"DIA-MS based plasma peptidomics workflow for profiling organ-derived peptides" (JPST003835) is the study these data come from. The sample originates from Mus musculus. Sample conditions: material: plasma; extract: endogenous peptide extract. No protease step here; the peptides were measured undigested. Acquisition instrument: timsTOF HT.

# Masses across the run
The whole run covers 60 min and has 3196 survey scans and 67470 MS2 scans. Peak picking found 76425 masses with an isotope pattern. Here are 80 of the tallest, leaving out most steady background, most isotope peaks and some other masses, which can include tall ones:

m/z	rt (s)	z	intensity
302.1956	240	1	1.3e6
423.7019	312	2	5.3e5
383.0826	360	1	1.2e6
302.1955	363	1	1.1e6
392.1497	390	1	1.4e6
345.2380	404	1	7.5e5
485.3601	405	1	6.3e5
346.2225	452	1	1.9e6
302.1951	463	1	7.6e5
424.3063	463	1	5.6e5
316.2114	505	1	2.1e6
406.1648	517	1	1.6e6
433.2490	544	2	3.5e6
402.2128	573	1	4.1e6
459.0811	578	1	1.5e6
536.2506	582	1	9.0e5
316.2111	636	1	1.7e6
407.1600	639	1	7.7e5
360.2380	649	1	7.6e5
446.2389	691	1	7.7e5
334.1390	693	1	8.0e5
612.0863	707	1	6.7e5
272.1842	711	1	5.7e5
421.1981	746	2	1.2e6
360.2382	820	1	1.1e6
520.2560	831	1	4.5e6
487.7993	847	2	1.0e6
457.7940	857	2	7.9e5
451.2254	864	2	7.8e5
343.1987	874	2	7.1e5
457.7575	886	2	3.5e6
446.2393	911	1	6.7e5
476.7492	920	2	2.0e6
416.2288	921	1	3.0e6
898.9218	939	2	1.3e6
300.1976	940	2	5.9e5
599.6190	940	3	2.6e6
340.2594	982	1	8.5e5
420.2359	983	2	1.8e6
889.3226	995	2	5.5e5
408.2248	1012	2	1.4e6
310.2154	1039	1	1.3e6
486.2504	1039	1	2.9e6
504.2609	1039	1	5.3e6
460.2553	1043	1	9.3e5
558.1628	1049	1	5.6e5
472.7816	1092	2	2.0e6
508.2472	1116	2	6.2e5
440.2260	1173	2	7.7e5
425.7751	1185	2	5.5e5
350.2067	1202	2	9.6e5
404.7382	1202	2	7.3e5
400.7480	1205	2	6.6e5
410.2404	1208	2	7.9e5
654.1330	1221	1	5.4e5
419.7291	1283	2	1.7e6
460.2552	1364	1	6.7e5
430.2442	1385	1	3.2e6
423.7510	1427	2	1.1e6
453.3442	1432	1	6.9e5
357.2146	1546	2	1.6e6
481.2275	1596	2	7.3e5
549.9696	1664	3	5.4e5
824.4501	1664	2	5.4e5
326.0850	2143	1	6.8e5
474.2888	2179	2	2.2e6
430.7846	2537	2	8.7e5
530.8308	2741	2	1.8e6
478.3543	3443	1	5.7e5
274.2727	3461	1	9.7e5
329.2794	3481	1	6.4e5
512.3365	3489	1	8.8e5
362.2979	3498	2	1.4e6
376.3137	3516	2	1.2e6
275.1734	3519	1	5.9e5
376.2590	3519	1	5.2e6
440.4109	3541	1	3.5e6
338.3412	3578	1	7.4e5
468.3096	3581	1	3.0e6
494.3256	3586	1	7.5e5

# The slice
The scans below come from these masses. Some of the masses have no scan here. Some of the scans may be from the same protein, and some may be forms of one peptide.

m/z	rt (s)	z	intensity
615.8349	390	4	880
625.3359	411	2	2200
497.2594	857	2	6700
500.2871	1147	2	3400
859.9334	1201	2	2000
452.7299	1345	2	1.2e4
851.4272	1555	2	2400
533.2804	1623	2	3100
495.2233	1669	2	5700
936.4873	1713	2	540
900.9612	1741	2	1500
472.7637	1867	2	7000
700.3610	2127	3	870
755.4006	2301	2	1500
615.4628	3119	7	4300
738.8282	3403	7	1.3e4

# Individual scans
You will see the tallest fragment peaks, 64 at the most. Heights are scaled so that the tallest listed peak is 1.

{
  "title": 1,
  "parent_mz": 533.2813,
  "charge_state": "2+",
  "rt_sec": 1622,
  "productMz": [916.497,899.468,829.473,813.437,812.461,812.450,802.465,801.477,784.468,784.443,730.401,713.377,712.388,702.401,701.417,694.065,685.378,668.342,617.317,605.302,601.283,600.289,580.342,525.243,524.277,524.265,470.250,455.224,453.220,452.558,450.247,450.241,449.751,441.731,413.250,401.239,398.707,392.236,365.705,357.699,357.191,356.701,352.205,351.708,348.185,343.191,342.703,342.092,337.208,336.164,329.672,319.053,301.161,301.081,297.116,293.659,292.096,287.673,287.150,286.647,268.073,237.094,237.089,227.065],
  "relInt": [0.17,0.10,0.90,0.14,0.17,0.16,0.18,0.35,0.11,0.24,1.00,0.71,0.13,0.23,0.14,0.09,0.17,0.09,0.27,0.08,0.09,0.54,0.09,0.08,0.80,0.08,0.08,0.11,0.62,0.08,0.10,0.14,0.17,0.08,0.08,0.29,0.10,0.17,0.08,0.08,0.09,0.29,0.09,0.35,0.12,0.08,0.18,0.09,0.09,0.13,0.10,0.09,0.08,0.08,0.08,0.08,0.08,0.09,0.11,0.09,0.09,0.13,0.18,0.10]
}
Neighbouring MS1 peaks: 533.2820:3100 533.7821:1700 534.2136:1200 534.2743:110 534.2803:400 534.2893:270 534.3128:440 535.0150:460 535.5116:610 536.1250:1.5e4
Top hit: QGQRFLVSM - very high, 99%
Protein: Probable RNA-binding protein EIF1AD (Eif1ad, Q3THJ3)
Ion assignments: y2 (237.09), b3-NH3 (297.12), y3 (336.16), b6-H2O 2+ (356.70), b6-NH3 2+ (357.19), b6 2+ (365.71), b8-H2O 2+ (449.75), b8-NH3 2+ (450.24), b4-NH3 (453.22), b4 (470.25), prec-H2O 2+ (524.28), b5-NH3 (600.29), b5 (617.32), b6-H2O (712.39), b6-NH3 (713.38), b6 (730.40), a7 (801.48), b7-NH3 (812.45), b7 (829.47), b8-NH3 (899.47), b8 (916.50)

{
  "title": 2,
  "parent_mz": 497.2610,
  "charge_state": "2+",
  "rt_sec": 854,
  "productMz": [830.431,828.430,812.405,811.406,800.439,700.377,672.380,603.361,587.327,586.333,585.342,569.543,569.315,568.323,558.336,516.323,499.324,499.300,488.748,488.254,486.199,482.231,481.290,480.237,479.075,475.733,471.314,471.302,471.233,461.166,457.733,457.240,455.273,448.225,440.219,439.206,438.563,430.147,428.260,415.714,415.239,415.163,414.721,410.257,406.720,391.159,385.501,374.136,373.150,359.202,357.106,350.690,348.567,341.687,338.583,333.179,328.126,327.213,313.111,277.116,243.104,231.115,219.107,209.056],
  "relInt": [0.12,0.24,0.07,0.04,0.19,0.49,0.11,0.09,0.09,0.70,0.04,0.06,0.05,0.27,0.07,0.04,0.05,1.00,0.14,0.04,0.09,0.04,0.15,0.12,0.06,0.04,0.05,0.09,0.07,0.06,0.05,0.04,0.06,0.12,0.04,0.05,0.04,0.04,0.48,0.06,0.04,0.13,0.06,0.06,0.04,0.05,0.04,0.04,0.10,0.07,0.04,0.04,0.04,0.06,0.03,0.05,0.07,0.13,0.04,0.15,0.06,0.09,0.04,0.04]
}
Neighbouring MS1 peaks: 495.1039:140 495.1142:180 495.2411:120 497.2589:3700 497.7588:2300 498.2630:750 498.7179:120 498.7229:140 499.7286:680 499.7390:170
Top hit: RGLTASNQF - very high, 99%
Protein: FERM, ARHGEF and pleckstrin domain-containing protein 1 (Farp1, F8VPU2)
Ion assignments: y2-NH3 (277.12), b3 (327.21), b7-H2O 2+ (341.69), b7 2+ (350.69), y3-NH3 (391.16), b4-H2O (410.26), b8 2+ (414.72), b4 (428.26), a5 (471.30), b5-H2O (481.29), prec-H2O 2+ (488.25), prec-NH3 2+ (488.75), b5 (499.30), a6 (558.34), b6-H2O (568.32), b6-NH3 (569.32), b6 (586.33), a7 (672.38), b7 (700.38), a8 (800.44), b8-NH3 (811.41), b8 (828.43)

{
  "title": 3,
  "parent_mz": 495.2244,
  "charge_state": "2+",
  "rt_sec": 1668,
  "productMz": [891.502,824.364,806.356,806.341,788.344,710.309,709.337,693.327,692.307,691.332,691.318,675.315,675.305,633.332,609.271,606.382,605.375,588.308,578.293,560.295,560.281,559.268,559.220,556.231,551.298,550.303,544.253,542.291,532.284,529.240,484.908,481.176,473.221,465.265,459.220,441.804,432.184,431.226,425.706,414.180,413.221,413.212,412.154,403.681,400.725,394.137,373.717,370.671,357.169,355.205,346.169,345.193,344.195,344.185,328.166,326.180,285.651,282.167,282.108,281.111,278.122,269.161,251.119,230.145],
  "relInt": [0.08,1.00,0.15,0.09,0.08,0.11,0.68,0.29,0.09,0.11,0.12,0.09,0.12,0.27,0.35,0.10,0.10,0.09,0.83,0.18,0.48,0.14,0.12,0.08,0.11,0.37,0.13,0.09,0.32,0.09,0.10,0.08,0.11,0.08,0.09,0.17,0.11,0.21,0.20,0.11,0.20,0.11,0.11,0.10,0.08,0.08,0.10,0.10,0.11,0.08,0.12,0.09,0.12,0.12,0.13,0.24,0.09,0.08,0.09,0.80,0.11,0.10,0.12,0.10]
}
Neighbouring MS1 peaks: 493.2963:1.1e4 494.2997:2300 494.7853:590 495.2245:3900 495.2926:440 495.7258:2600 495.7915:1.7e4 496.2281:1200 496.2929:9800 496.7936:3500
Top hit: GGTKSFMDF - very high, 99%
Protein: Tuftelin-interacting protein 11 (Tfip11, Q9ERA6)
Ion assignments: y2 (281.11), b4-H2O (326.18), b4 (344.20), b7-H2O 2+ (346.17), y3-H2O (394.14), b8-H2O 2+ (403.68), y3 (412.15), b5-H2O (413.21), b5 (431.23), internal SFMD (481.18), a6 (550.30), y4 (559.22), b6-H2O (560.28), b6 (578.29), b7-H2O (691.32), b7-NH3 (692.31), b7 (709.34), b8-H2O (806.36), b8 (824.36)

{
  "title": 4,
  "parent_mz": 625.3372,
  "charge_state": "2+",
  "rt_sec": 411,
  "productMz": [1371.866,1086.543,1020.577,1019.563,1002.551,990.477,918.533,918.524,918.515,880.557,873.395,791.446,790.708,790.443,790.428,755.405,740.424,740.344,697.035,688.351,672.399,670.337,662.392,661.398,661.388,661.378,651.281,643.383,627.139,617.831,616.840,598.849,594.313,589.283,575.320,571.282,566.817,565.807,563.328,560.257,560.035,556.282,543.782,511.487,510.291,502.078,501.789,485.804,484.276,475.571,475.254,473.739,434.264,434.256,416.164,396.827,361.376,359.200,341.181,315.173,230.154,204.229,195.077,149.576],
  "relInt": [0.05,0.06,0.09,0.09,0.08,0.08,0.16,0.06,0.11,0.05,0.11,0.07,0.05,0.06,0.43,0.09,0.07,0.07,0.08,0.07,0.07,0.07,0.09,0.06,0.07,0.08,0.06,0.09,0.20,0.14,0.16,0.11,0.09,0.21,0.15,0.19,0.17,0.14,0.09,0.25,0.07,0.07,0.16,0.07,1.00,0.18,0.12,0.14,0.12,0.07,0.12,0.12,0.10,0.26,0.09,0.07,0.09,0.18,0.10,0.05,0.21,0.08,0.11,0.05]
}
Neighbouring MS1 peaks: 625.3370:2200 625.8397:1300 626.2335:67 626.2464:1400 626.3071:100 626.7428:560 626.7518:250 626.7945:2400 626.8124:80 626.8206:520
Top hit: TETKEVQSSLK - very high, 98%
Protein: C-C motif chemokine 9 (Ccl9, P51670)
Ion assignments: y4 (434.26), y9 2+ (510.29), y10-H2O 2+ (565.81), b5 (589.28), y6-H2O (643.38), y6 (661.39), b6-H2O (670.34), b6 (688.35), y7 (790.43), y8 (918.52), b9 (990.48), y9-NH3 (1002.55), y9 (1019.56), b10-NH3 (1086.54)

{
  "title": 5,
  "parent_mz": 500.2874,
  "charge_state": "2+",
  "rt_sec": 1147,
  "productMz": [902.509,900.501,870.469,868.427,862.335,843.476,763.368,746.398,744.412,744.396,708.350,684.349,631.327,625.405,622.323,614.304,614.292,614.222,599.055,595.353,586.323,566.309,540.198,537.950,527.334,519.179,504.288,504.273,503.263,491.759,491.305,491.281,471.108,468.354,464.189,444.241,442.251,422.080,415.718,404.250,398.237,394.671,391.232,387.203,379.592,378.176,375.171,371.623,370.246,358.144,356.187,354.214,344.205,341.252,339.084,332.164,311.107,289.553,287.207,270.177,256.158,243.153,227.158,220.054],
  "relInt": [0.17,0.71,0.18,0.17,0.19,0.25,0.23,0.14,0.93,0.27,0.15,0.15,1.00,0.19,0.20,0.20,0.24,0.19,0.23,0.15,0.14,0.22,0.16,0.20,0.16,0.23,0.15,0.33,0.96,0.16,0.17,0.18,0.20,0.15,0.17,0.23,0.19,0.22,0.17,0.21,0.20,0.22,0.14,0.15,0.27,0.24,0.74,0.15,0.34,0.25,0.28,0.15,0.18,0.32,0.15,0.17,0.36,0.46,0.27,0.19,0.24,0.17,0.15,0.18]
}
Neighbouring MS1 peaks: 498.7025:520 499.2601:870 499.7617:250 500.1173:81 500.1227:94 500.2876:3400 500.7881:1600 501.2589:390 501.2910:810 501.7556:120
Top hit: VGVLQKPQM - very high, 99%
Protein: Circadian-associated transcriptional repressor (Ciart, Q3TQ03)
Ion assignments: internal QKP (354.21), y3-NH3 (358.14), internal LQK (370.25), y3 (375.17), prec-H2O 2+ (491.28), y4 (503.26), y5-NH3 (614.29), b6 (625.41), y5 (631.33), y6 (744.41), y7 (843.48), y8 (900.50)

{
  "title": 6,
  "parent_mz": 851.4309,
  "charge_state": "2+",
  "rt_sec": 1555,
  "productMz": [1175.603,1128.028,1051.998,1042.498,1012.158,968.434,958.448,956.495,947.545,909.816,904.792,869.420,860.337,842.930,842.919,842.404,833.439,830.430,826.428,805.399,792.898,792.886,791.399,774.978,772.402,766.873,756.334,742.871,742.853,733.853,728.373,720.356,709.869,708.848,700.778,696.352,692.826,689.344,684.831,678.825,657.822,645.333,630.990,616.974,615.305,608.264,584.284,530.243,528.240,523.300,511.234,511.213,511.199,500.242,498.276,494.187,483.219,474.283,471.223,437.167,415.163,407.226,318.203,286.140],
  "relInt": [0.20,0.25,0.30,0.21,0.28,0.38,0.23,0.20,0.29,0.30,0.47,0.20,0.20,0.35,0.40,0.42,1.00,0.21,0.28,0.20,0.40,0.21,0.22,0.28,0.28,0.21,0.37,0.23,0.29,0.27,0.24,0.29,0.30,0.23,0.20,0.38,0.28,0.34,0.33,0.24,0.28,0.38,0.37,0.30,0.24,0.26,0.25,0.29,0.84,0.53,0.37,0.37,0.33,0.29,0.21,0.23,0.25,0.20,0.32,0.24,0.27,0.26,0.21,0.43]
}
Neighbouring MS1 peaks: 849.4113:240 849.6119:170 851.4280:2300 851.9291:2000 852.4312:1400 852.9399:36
Top hit: IGDQNPMLNSEGKVTV - high, 90%
Protein: Selenoprotein P (Selenop, P70274)
Ion assignments: b3 (286.14), y3 (318.20), a5 (500.24), b5-NH3 (511.21), b5 (528.24), b6-NH3 (608.26), b13 2+ (692.83), b14-NH3 2+ (733.85), b7 (756.33), b15 2+ (792.89), y8 (833.44), prec-NH3 2+ (842.92), b8 (869.42)

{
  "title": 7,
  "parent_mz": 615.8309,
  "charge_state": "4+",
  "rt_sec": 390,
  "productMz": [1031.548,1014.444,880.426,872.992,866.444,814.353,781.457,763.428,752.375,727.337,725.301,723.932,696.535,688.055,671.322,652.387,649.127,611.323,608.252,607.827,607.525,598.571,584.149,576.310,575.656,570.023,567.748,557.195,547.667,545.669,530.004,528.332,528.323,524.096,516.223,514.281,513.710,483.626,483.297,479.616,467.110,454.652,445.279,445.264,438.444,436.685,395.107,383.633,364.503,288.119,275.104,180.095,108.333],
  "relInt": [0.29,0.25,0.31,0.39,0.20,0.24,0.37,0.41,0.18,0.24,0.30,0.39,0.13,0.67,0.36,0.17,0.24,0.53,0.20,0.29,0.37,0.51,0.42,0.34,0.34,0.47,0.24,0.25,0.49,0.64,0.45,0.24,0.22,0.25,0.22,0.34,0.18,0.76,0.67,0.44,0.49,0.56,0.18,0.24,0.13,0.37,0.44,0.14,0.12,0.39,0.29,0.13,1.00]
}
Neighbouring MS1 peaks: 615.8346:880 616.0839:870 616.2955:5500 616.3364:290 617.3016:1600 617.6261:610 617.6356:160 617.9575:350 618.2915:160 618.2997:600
Top hit: unidentified

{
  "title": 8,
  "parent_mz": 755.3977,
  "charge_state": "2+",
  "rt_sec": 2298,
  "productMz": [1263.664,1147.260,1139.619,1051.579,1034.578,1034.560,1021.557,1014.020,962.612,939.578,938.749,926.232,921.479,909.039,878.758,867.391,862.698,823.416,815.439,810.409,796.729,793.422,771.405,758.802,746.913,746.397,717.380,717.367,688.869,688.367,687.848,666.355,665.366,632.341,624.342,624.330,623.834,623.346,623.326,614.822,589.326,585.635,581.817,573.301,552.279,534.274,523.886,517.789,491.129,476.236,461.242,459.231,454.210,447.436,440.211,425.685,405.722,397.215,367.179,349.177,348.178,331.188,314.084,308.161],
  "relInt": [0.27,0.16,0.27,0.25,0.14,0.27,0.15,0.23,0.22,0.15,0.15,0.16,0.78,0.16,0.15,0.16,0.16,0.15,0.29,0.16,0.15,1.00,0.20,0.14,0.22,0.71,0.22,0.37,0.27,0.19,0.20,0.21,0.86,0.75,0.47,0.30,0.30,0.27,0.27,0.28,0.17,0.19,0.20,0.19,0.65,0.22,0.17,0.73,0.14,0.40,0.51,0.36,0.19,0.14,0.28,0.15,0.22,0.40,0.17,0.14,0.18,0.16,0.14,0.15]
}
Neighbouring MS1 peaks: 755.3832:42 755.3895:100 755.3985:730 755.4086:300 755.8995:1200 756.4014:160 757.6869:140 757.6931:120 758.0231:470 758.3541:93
Top hit: HLDSVLQQLQTEV - very high, 99%
Protein: Insulin-like growth factor-binding protein 6 (Igfbp6, P47880)
Ion assignments: y3 (348.18), b7 2+ (397.22), b8 2+ (461.24), y4 (476.24), b9 2+ (517.79), b5-H2O (534.27), b5 (552.28), b10-NH3 2+ (573.30), b10 2+ (581.82), y5 (589.33), b11-H2O 2+ (623.33), b11-NH3 2+ (623.83), b11-NH3 2+ isotope (624.33), b11 2+ (632.34), b6 (665.37), b12-H2O 2+ (687.85), y6 (717.38), prec-H2O 2+ (746.40), b7 (793.42), b8 (921.48), b9 (1034.56), b11 (1263.66)

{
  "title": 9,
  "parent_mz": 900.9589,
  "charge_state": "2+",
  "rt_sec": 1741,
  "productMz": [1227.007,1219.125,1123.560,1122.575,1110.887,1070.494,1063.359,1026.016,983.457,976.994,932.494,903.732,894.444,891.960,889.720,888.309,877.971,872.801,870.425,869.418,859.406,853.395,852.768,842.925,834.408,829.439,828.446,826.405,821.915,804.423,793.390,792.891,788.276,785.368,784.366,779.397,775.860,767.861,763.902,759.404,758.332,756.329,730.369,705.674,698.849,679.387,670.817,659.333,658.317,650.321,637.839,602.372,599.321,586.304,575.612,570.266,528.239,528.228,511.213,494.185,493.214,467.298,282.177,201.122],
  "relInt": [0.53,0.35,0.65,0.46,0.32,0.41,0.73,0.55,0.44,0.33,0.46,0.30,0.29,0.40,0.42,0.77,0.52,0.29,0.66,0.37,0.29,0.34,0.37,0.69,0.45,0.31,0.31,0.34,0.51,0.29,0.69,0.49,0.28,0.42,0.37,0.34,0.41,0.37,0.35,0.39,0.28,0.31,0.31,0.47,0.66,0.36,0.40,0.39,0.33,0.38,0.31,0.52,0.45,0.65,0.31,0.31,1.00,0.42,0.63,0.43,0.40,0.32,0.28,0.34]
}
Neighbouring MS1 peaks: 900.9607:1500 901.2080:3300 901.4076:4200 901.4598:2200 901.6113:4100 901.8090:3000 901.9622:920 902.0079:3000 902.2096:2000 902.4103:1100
Against scan 6, this peptide measures about 99.06 Da heavier. The peaks in common include that scan's b5, b7, b8 and b15 2+. Moved by the same mass: that scan's y8 to 932.49 (y9 here).
Top hit: IGDQNPMLNSEGKVTVV - high, 90%
Protein: Selenoprotein P (Selenop, P70274)
Ion assignments: b5-NH3 (511.21), b5 (528.24), b7 (756.33), b15-NH3 2+ (784.37), b15 2+ (792.89), b15 2+ isotope (793.39), b8 (869.42), prec-H2O 2+ (891.96), y9 (932.49), b9 (983.46), b10 (1070.49)

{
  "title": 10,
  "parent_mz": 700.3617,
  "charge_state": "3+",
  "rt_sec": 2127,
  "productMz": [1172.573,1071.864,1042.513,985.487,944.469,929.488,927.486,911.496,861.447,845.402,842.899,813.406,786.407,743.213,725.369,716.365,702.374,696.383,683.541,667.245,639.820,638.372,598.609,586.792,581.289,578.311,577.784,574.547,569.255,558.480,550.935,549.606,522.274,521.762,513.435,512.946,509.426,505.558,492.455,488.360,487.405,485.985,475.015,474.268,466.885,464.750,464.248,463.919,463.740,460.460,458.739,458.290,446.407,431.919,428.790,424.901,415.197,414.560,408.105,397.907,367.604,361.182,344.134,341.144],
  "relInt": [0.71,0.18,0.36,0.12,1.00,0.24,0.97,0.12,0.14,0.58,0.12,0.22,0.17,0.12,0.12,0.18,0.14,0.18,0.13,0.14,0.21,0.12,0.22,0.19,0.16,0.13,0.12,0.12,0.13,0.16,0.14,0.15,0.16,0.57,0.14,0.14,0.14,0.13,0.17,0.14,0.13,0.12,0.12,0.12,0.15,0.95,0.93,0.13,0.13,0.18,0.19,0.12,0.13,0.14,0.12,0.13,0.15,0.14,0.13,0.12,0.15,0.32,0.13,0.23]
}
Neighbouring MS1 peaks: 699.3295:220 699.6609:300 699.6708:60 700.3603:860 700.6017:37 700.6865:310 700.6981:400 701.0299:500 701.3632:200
Top hit: ESIRETEVIDPQDLLEGR - high, 90%
Protein: Syndecan-4 (Sdc4, O35988)
Ion assignments: internal DPQ (341.14), y3 (361.18), b8-H2O 2+ (463.74), y8 2+ (464.25), y8 2+ isotope (464.75), y4 (474.27), y9 2+ (521.76), b10-H2O 2+ (577.78), y10 2+ (578.31), b10 2+ (586.79), y6 (702.37), b6 (716.37), b14 2+ (813.41), b7 (845.40), b15-NH3 2+ (861.45), y8 (927.49), b8 (944.47), y9 (1042.51), b10 (1172.57)

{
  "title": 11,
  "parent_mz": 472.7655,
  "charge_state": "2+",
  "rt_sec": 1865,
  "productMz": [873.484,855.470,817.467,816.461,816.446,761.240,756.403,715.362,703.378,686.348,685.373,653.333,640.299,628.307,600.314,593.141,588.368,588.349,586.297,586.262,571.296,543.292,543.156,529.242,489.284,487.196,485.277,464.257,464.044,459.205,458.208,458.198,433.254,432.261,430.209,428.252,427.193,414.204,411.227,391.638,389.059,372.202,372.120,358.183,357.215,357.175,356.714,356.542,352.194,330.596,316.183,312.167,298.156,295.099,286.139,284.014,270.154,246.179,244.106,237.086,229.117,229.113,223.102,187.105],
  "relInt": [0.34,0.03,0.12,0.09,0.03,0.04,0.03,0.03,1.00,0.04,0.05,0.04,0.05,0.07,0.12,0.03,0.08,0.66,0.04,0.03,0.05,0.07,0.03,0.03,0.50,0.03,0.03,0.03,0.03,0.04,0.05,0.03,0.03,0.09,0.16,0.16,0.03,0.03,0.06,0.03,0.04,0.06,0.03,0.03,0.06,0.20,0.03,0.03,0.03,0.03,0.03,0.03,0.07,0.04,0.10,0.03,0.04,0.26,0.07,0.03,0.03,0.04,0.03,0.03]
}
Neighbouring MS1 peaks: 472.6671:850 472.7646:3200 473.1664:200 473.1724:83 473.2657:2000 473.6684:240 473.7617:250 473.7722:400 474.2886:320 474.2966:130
Top hit: AGLDVGWKV - very high, 99%
Protein: Peroxisomal bifunctional enzyme (Ehhadh, Q9DBM2)
Ion assignments: internal LD (229.12), internal GW (244.11), y2 (246.18), internal GLD (286.14), y6 2+ (352.19), b4 (357.18), internal GWK (372.20), y3 (432.26), prec-NH3 2+ (464.26), y4 (489.28), y5 (588.35), y6-H2O (685.37), y6-NH3 (686.35), y6 (703.38), y7 (816.46), y8-H2O (855.47), y8 (873.48)

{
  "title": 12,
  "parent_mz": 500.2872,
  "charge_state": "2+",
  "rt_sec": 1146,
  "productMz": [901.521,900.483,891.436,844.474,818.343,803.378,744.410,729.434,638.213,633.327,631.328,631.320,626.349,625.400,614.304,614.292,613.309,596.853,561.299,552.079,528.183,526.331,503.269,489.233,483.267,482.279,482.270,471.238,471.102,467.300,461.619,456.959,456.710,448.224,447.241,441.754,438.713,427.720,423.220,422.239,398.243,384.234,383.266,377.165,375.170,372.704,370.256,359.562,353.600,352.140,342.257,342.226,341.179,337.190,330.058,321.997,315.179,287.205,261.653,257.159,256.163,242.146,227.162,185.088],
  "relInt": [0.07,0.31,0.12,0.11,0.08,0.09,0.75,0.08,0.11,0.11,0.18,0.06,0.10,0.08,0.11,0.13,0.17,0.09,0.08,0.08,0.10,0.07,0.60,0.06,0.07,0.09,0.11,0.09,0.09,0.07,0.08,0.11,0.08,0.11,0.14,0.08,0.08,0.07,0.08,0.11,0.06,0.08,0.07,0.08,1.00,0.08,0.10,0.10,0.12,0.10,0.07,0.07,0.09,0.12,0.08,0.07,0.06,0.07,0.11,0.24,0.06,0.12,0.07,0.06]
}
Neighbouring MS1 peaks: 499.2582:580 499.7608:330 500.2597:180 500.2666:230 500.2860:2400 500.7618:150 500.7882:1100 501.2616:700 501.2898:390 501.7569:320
Same precursor as scan 5 and at about the same time. Recurring here: scan 5's b6, y3, y4, y5, y6 and y8.
Top hit: VGVLQKPQM - very high, 99%
Protein: Circadian-associated transcriptional repressor (Ciart, Q3TQ03)
Ion assignments: b3 (256.16), y6 2+ (372.70), y3 (375.17), y7 2+ (422.24), internal QKPQ (482.27), y4 (503.27), y5-NH3 (614.29), b6 (625.40), y5 (631.32), y6 (744.41), y8 (900.48)

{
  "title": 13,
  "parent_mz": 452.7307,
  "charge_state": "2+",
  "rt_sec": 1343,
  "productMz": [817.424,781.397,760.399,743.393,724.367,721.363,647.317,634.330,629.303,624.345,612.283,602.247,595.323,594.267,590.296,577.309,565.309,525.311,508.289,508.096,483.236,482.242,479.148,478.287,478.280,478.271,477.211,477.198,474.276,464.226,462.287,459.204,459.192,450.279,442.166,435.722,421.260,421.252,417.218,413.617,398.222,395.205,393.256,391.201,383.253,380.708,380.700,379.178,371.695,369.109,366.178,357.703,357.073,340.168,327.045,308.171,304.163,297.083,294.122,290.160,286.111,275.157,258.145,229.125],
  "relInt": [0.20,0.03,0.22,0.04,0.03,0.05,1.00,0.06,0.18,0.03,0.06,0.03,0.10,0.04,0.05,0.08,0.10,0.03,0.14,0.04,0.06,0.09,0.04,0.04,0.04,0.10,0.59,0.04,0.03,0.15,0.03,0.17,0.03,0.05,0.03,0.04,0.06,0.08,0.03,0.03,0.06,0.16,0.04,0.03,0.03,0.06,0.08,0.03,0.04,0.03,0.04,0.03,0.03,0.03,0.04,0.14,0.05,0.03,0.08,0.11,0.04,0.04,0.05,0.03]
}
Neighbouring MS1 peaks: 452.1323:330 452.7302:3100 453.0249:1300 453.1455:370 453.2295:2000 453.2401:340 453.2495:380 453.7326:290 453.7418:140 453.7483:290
Top hit: no confident match

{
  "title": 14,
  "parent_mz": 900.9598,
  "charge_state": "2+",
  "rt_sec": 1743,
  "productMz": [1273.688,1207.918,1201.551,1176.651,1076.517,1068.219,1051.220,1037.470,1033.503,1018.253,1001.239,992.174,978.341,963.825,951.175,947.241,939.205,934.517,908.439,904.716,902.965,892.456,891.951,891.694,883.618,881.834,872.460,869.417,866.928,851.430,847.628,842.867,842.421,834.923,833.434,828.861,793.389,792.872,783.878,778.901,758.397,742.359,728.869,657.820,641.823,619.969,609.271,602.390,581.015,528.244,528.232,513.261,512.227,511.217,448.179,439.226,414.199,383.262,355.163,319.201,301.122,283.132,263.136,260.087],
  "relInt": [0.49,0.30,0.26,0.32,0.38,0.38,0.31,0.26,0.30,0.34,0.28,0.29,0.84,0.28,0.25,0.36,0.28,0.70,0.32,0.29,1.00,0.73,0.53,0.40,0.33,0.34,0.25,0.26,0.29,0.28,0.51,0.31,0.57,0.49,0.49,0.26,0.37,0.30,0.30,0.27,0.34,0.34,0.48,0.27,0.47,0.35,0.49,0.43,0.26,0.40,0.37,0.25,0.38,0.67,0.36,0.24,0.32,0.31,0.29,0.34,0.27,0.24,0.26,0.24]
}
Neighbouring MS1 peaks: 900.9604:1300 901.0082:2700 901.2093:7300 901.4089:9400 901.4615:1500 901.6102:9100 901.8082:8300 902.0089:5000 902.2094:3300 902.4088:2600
Compared with scan 6, the neutral mass is about 99.06 Da heavier. The peaks in common include that scan's b5, b8 and b15 2+. Moved by the same mass, divided by the ion's charge: scan 6's b13 2+ to 742.36 (b14 2+ here).
Top hit: IGDQNPMLNSEGKVTVV - very high, 99%
Protein: Selenoprotein P (Selenop, P70274)
Ion assignments: b4 (414.20), b5-NH3 (511.22), b5 (528.24), y6 (602.39), b14 2+ (742.36), y14 2+ (758.40), b15-H2O 2+ (783.88), b15 2+ (792.87), b16 2+ (842.42), b8 (869.42), prec-H2O 2+ (891.95), prec-NH3 2+ (892.46), y11 (1176.65), y12 (1273.69)

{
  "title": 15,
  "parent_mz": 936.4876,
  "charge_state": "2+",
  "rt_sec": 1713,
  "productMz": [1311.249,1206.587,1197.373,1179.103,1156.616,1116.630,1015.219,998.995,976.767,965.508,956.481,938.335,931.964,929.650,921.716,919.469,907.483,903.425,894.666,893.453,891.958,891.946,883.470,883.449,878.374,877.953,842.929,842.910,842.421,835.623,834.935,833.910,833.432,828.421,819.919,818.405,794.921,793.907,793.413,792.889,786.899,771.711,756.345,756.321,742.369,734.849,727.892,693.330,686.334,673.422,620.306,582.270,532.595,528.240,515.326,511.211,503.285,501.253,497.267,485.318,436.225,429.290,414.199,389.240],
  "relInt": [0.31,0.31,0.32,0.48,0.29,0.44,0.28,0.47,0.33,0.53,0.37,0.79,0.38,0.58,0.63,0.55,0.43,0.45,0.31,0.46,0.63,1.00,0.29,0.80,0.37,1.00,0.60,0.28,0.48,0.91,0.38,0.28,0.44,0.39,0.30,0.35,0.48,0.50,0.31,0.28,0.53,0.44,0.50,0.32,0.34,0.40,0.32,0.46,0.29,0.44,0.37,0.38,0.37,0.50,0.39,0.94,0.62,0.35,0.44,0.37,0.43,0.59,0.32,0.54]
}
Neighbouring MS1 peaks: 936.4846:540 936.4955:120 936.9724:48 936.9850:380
Against scan 14, this peptide measures about 71.06 Da heavier. Recurring here: that scan's b4, b5, b14 2+, b15 2+ and b16 2+. Moved by the same mass, divided by the ion's charge: scan 14's y14 2+ to 793.91 (y15 2+ here).
Top hit: IGDQNPMLNSEGKVTVVA - very high, 99%
Protein: Selenoprotein P (Selenop, P70274)
Ion assignments: y4 (389.24), b4 (414.20), b5-NH3 (511.21), b5 (528.24), y7 (673.42), b14 2+ (742.37), b7 (756.35), b15 2+ (792.89), y15 2+ (793.91), b16-H2O 2+ (833.43), b16-NH3 2+ (833.91), b16 2+ (842.42), y16-NH3 2+ (842.91), b16 2+ isotope (842.93), b17-NH3 2+ (883.45), b17 2+ (891.96), y11 (1116.63)

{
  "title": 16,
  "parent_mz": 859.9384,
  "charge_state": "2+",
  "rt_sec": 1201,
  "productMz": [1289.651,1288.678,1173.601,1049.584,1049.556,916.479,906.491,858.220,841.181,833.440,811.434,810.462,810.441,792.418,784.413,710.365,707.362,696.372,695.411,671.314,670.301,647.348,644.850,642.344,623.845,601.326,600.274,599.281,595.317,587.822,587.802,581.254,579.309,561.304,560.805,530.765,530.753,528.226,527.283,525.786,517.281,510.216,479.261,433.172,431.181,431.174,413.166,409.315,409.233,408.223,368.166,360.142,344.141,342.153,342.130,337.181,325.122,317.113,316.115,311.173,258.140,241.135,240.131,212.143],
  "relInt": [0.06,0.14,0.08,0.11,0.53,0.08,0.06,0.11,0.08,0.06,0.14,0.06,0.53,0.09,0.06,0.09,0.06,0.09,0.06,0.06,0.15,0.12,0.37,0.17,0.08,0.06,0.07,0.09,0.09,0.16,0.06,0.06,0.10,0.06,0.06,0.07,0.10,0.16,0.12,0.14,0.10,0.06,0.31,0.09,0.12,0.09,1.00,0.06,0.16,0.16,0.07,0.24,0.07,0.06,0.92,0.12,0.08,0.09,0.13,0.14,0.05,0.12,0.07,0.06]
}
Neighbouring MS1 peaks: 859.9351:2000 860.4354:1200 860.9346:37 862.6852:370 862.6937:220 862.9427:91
Top hit: (ac)-SETAPAAPAAPAPAEKTP - high, 90%
Protein: Histone H1.4 (H1-4, P43274)
Ion assignments: internal APA (240.13), internal APAA (311.17), b3-H2O (342.13), b3 (360.14), internal PAAPA (408.22), b4-H2O (413.17), b4 (431.17), internal PAAPAA (479.26), b5-H2O (510.22), y5-H2O (527.28), b5 (528.23), y12 2+ (560.81), y12 2+ isotope (561.30), b6-H2O (581.25), y13-NH3 2+ (587.80), y6 (642.34), y14 2+ (644.85), b7 (670.30), y8-H2O (792.42), y8 (810.44), y11 (1049.56), y14 (1288.68)

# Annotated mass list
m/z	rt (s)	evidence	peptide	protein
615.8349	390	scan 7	unassigned	-
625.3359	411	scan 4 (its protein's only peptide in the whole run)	TETKEVQSSLK	Ccl9 (rests on one peptide)
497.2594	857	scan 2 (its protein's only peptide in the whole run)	RGLTASNQF	Farp1 (rests on one peptide)
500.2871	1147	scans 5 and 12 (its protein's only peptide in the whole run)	VGVLQKPQM	Ciart (rests on one peptide)
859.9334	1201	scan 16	(ac)-SETAPAAPAAPAPAEKTP	H1-4
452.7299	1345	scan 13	unassigned	-
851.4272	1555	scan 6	IGDQNPMLNSEGKVTV	Selenop
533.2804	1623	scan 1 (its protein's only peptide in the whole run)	QGQRFLVSM	Eif1ad (rests on one peptide)
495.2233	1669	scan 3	GGTKSFMDF	Tfip11
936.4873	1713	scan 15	IGDQNPMLNSEGKVTVVA	Selenop
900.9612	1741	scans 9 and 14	IGDQNPMLNSEGKVTVV	Selenop
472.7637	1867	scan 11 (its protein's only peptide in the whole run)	AGLDVGWKV	Ehhadh (rests on one peptide)
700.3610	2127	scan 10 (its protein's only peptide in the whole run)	ESIRETEVIDPQDLLEGR	Sdc4 (rests on one peptide)
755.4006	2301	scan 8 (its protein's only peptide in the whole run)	HLDSVLQQLQTEV	Igfbp6 (rests on one peptide)
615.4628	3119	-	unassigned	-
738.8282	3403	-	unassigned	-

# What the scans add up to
- Scans 6, 9, 14 and 15: 3 peptides of Selenoprotein P (Selenop, P70274). These scans cover residues 36-53 of its 380 residues.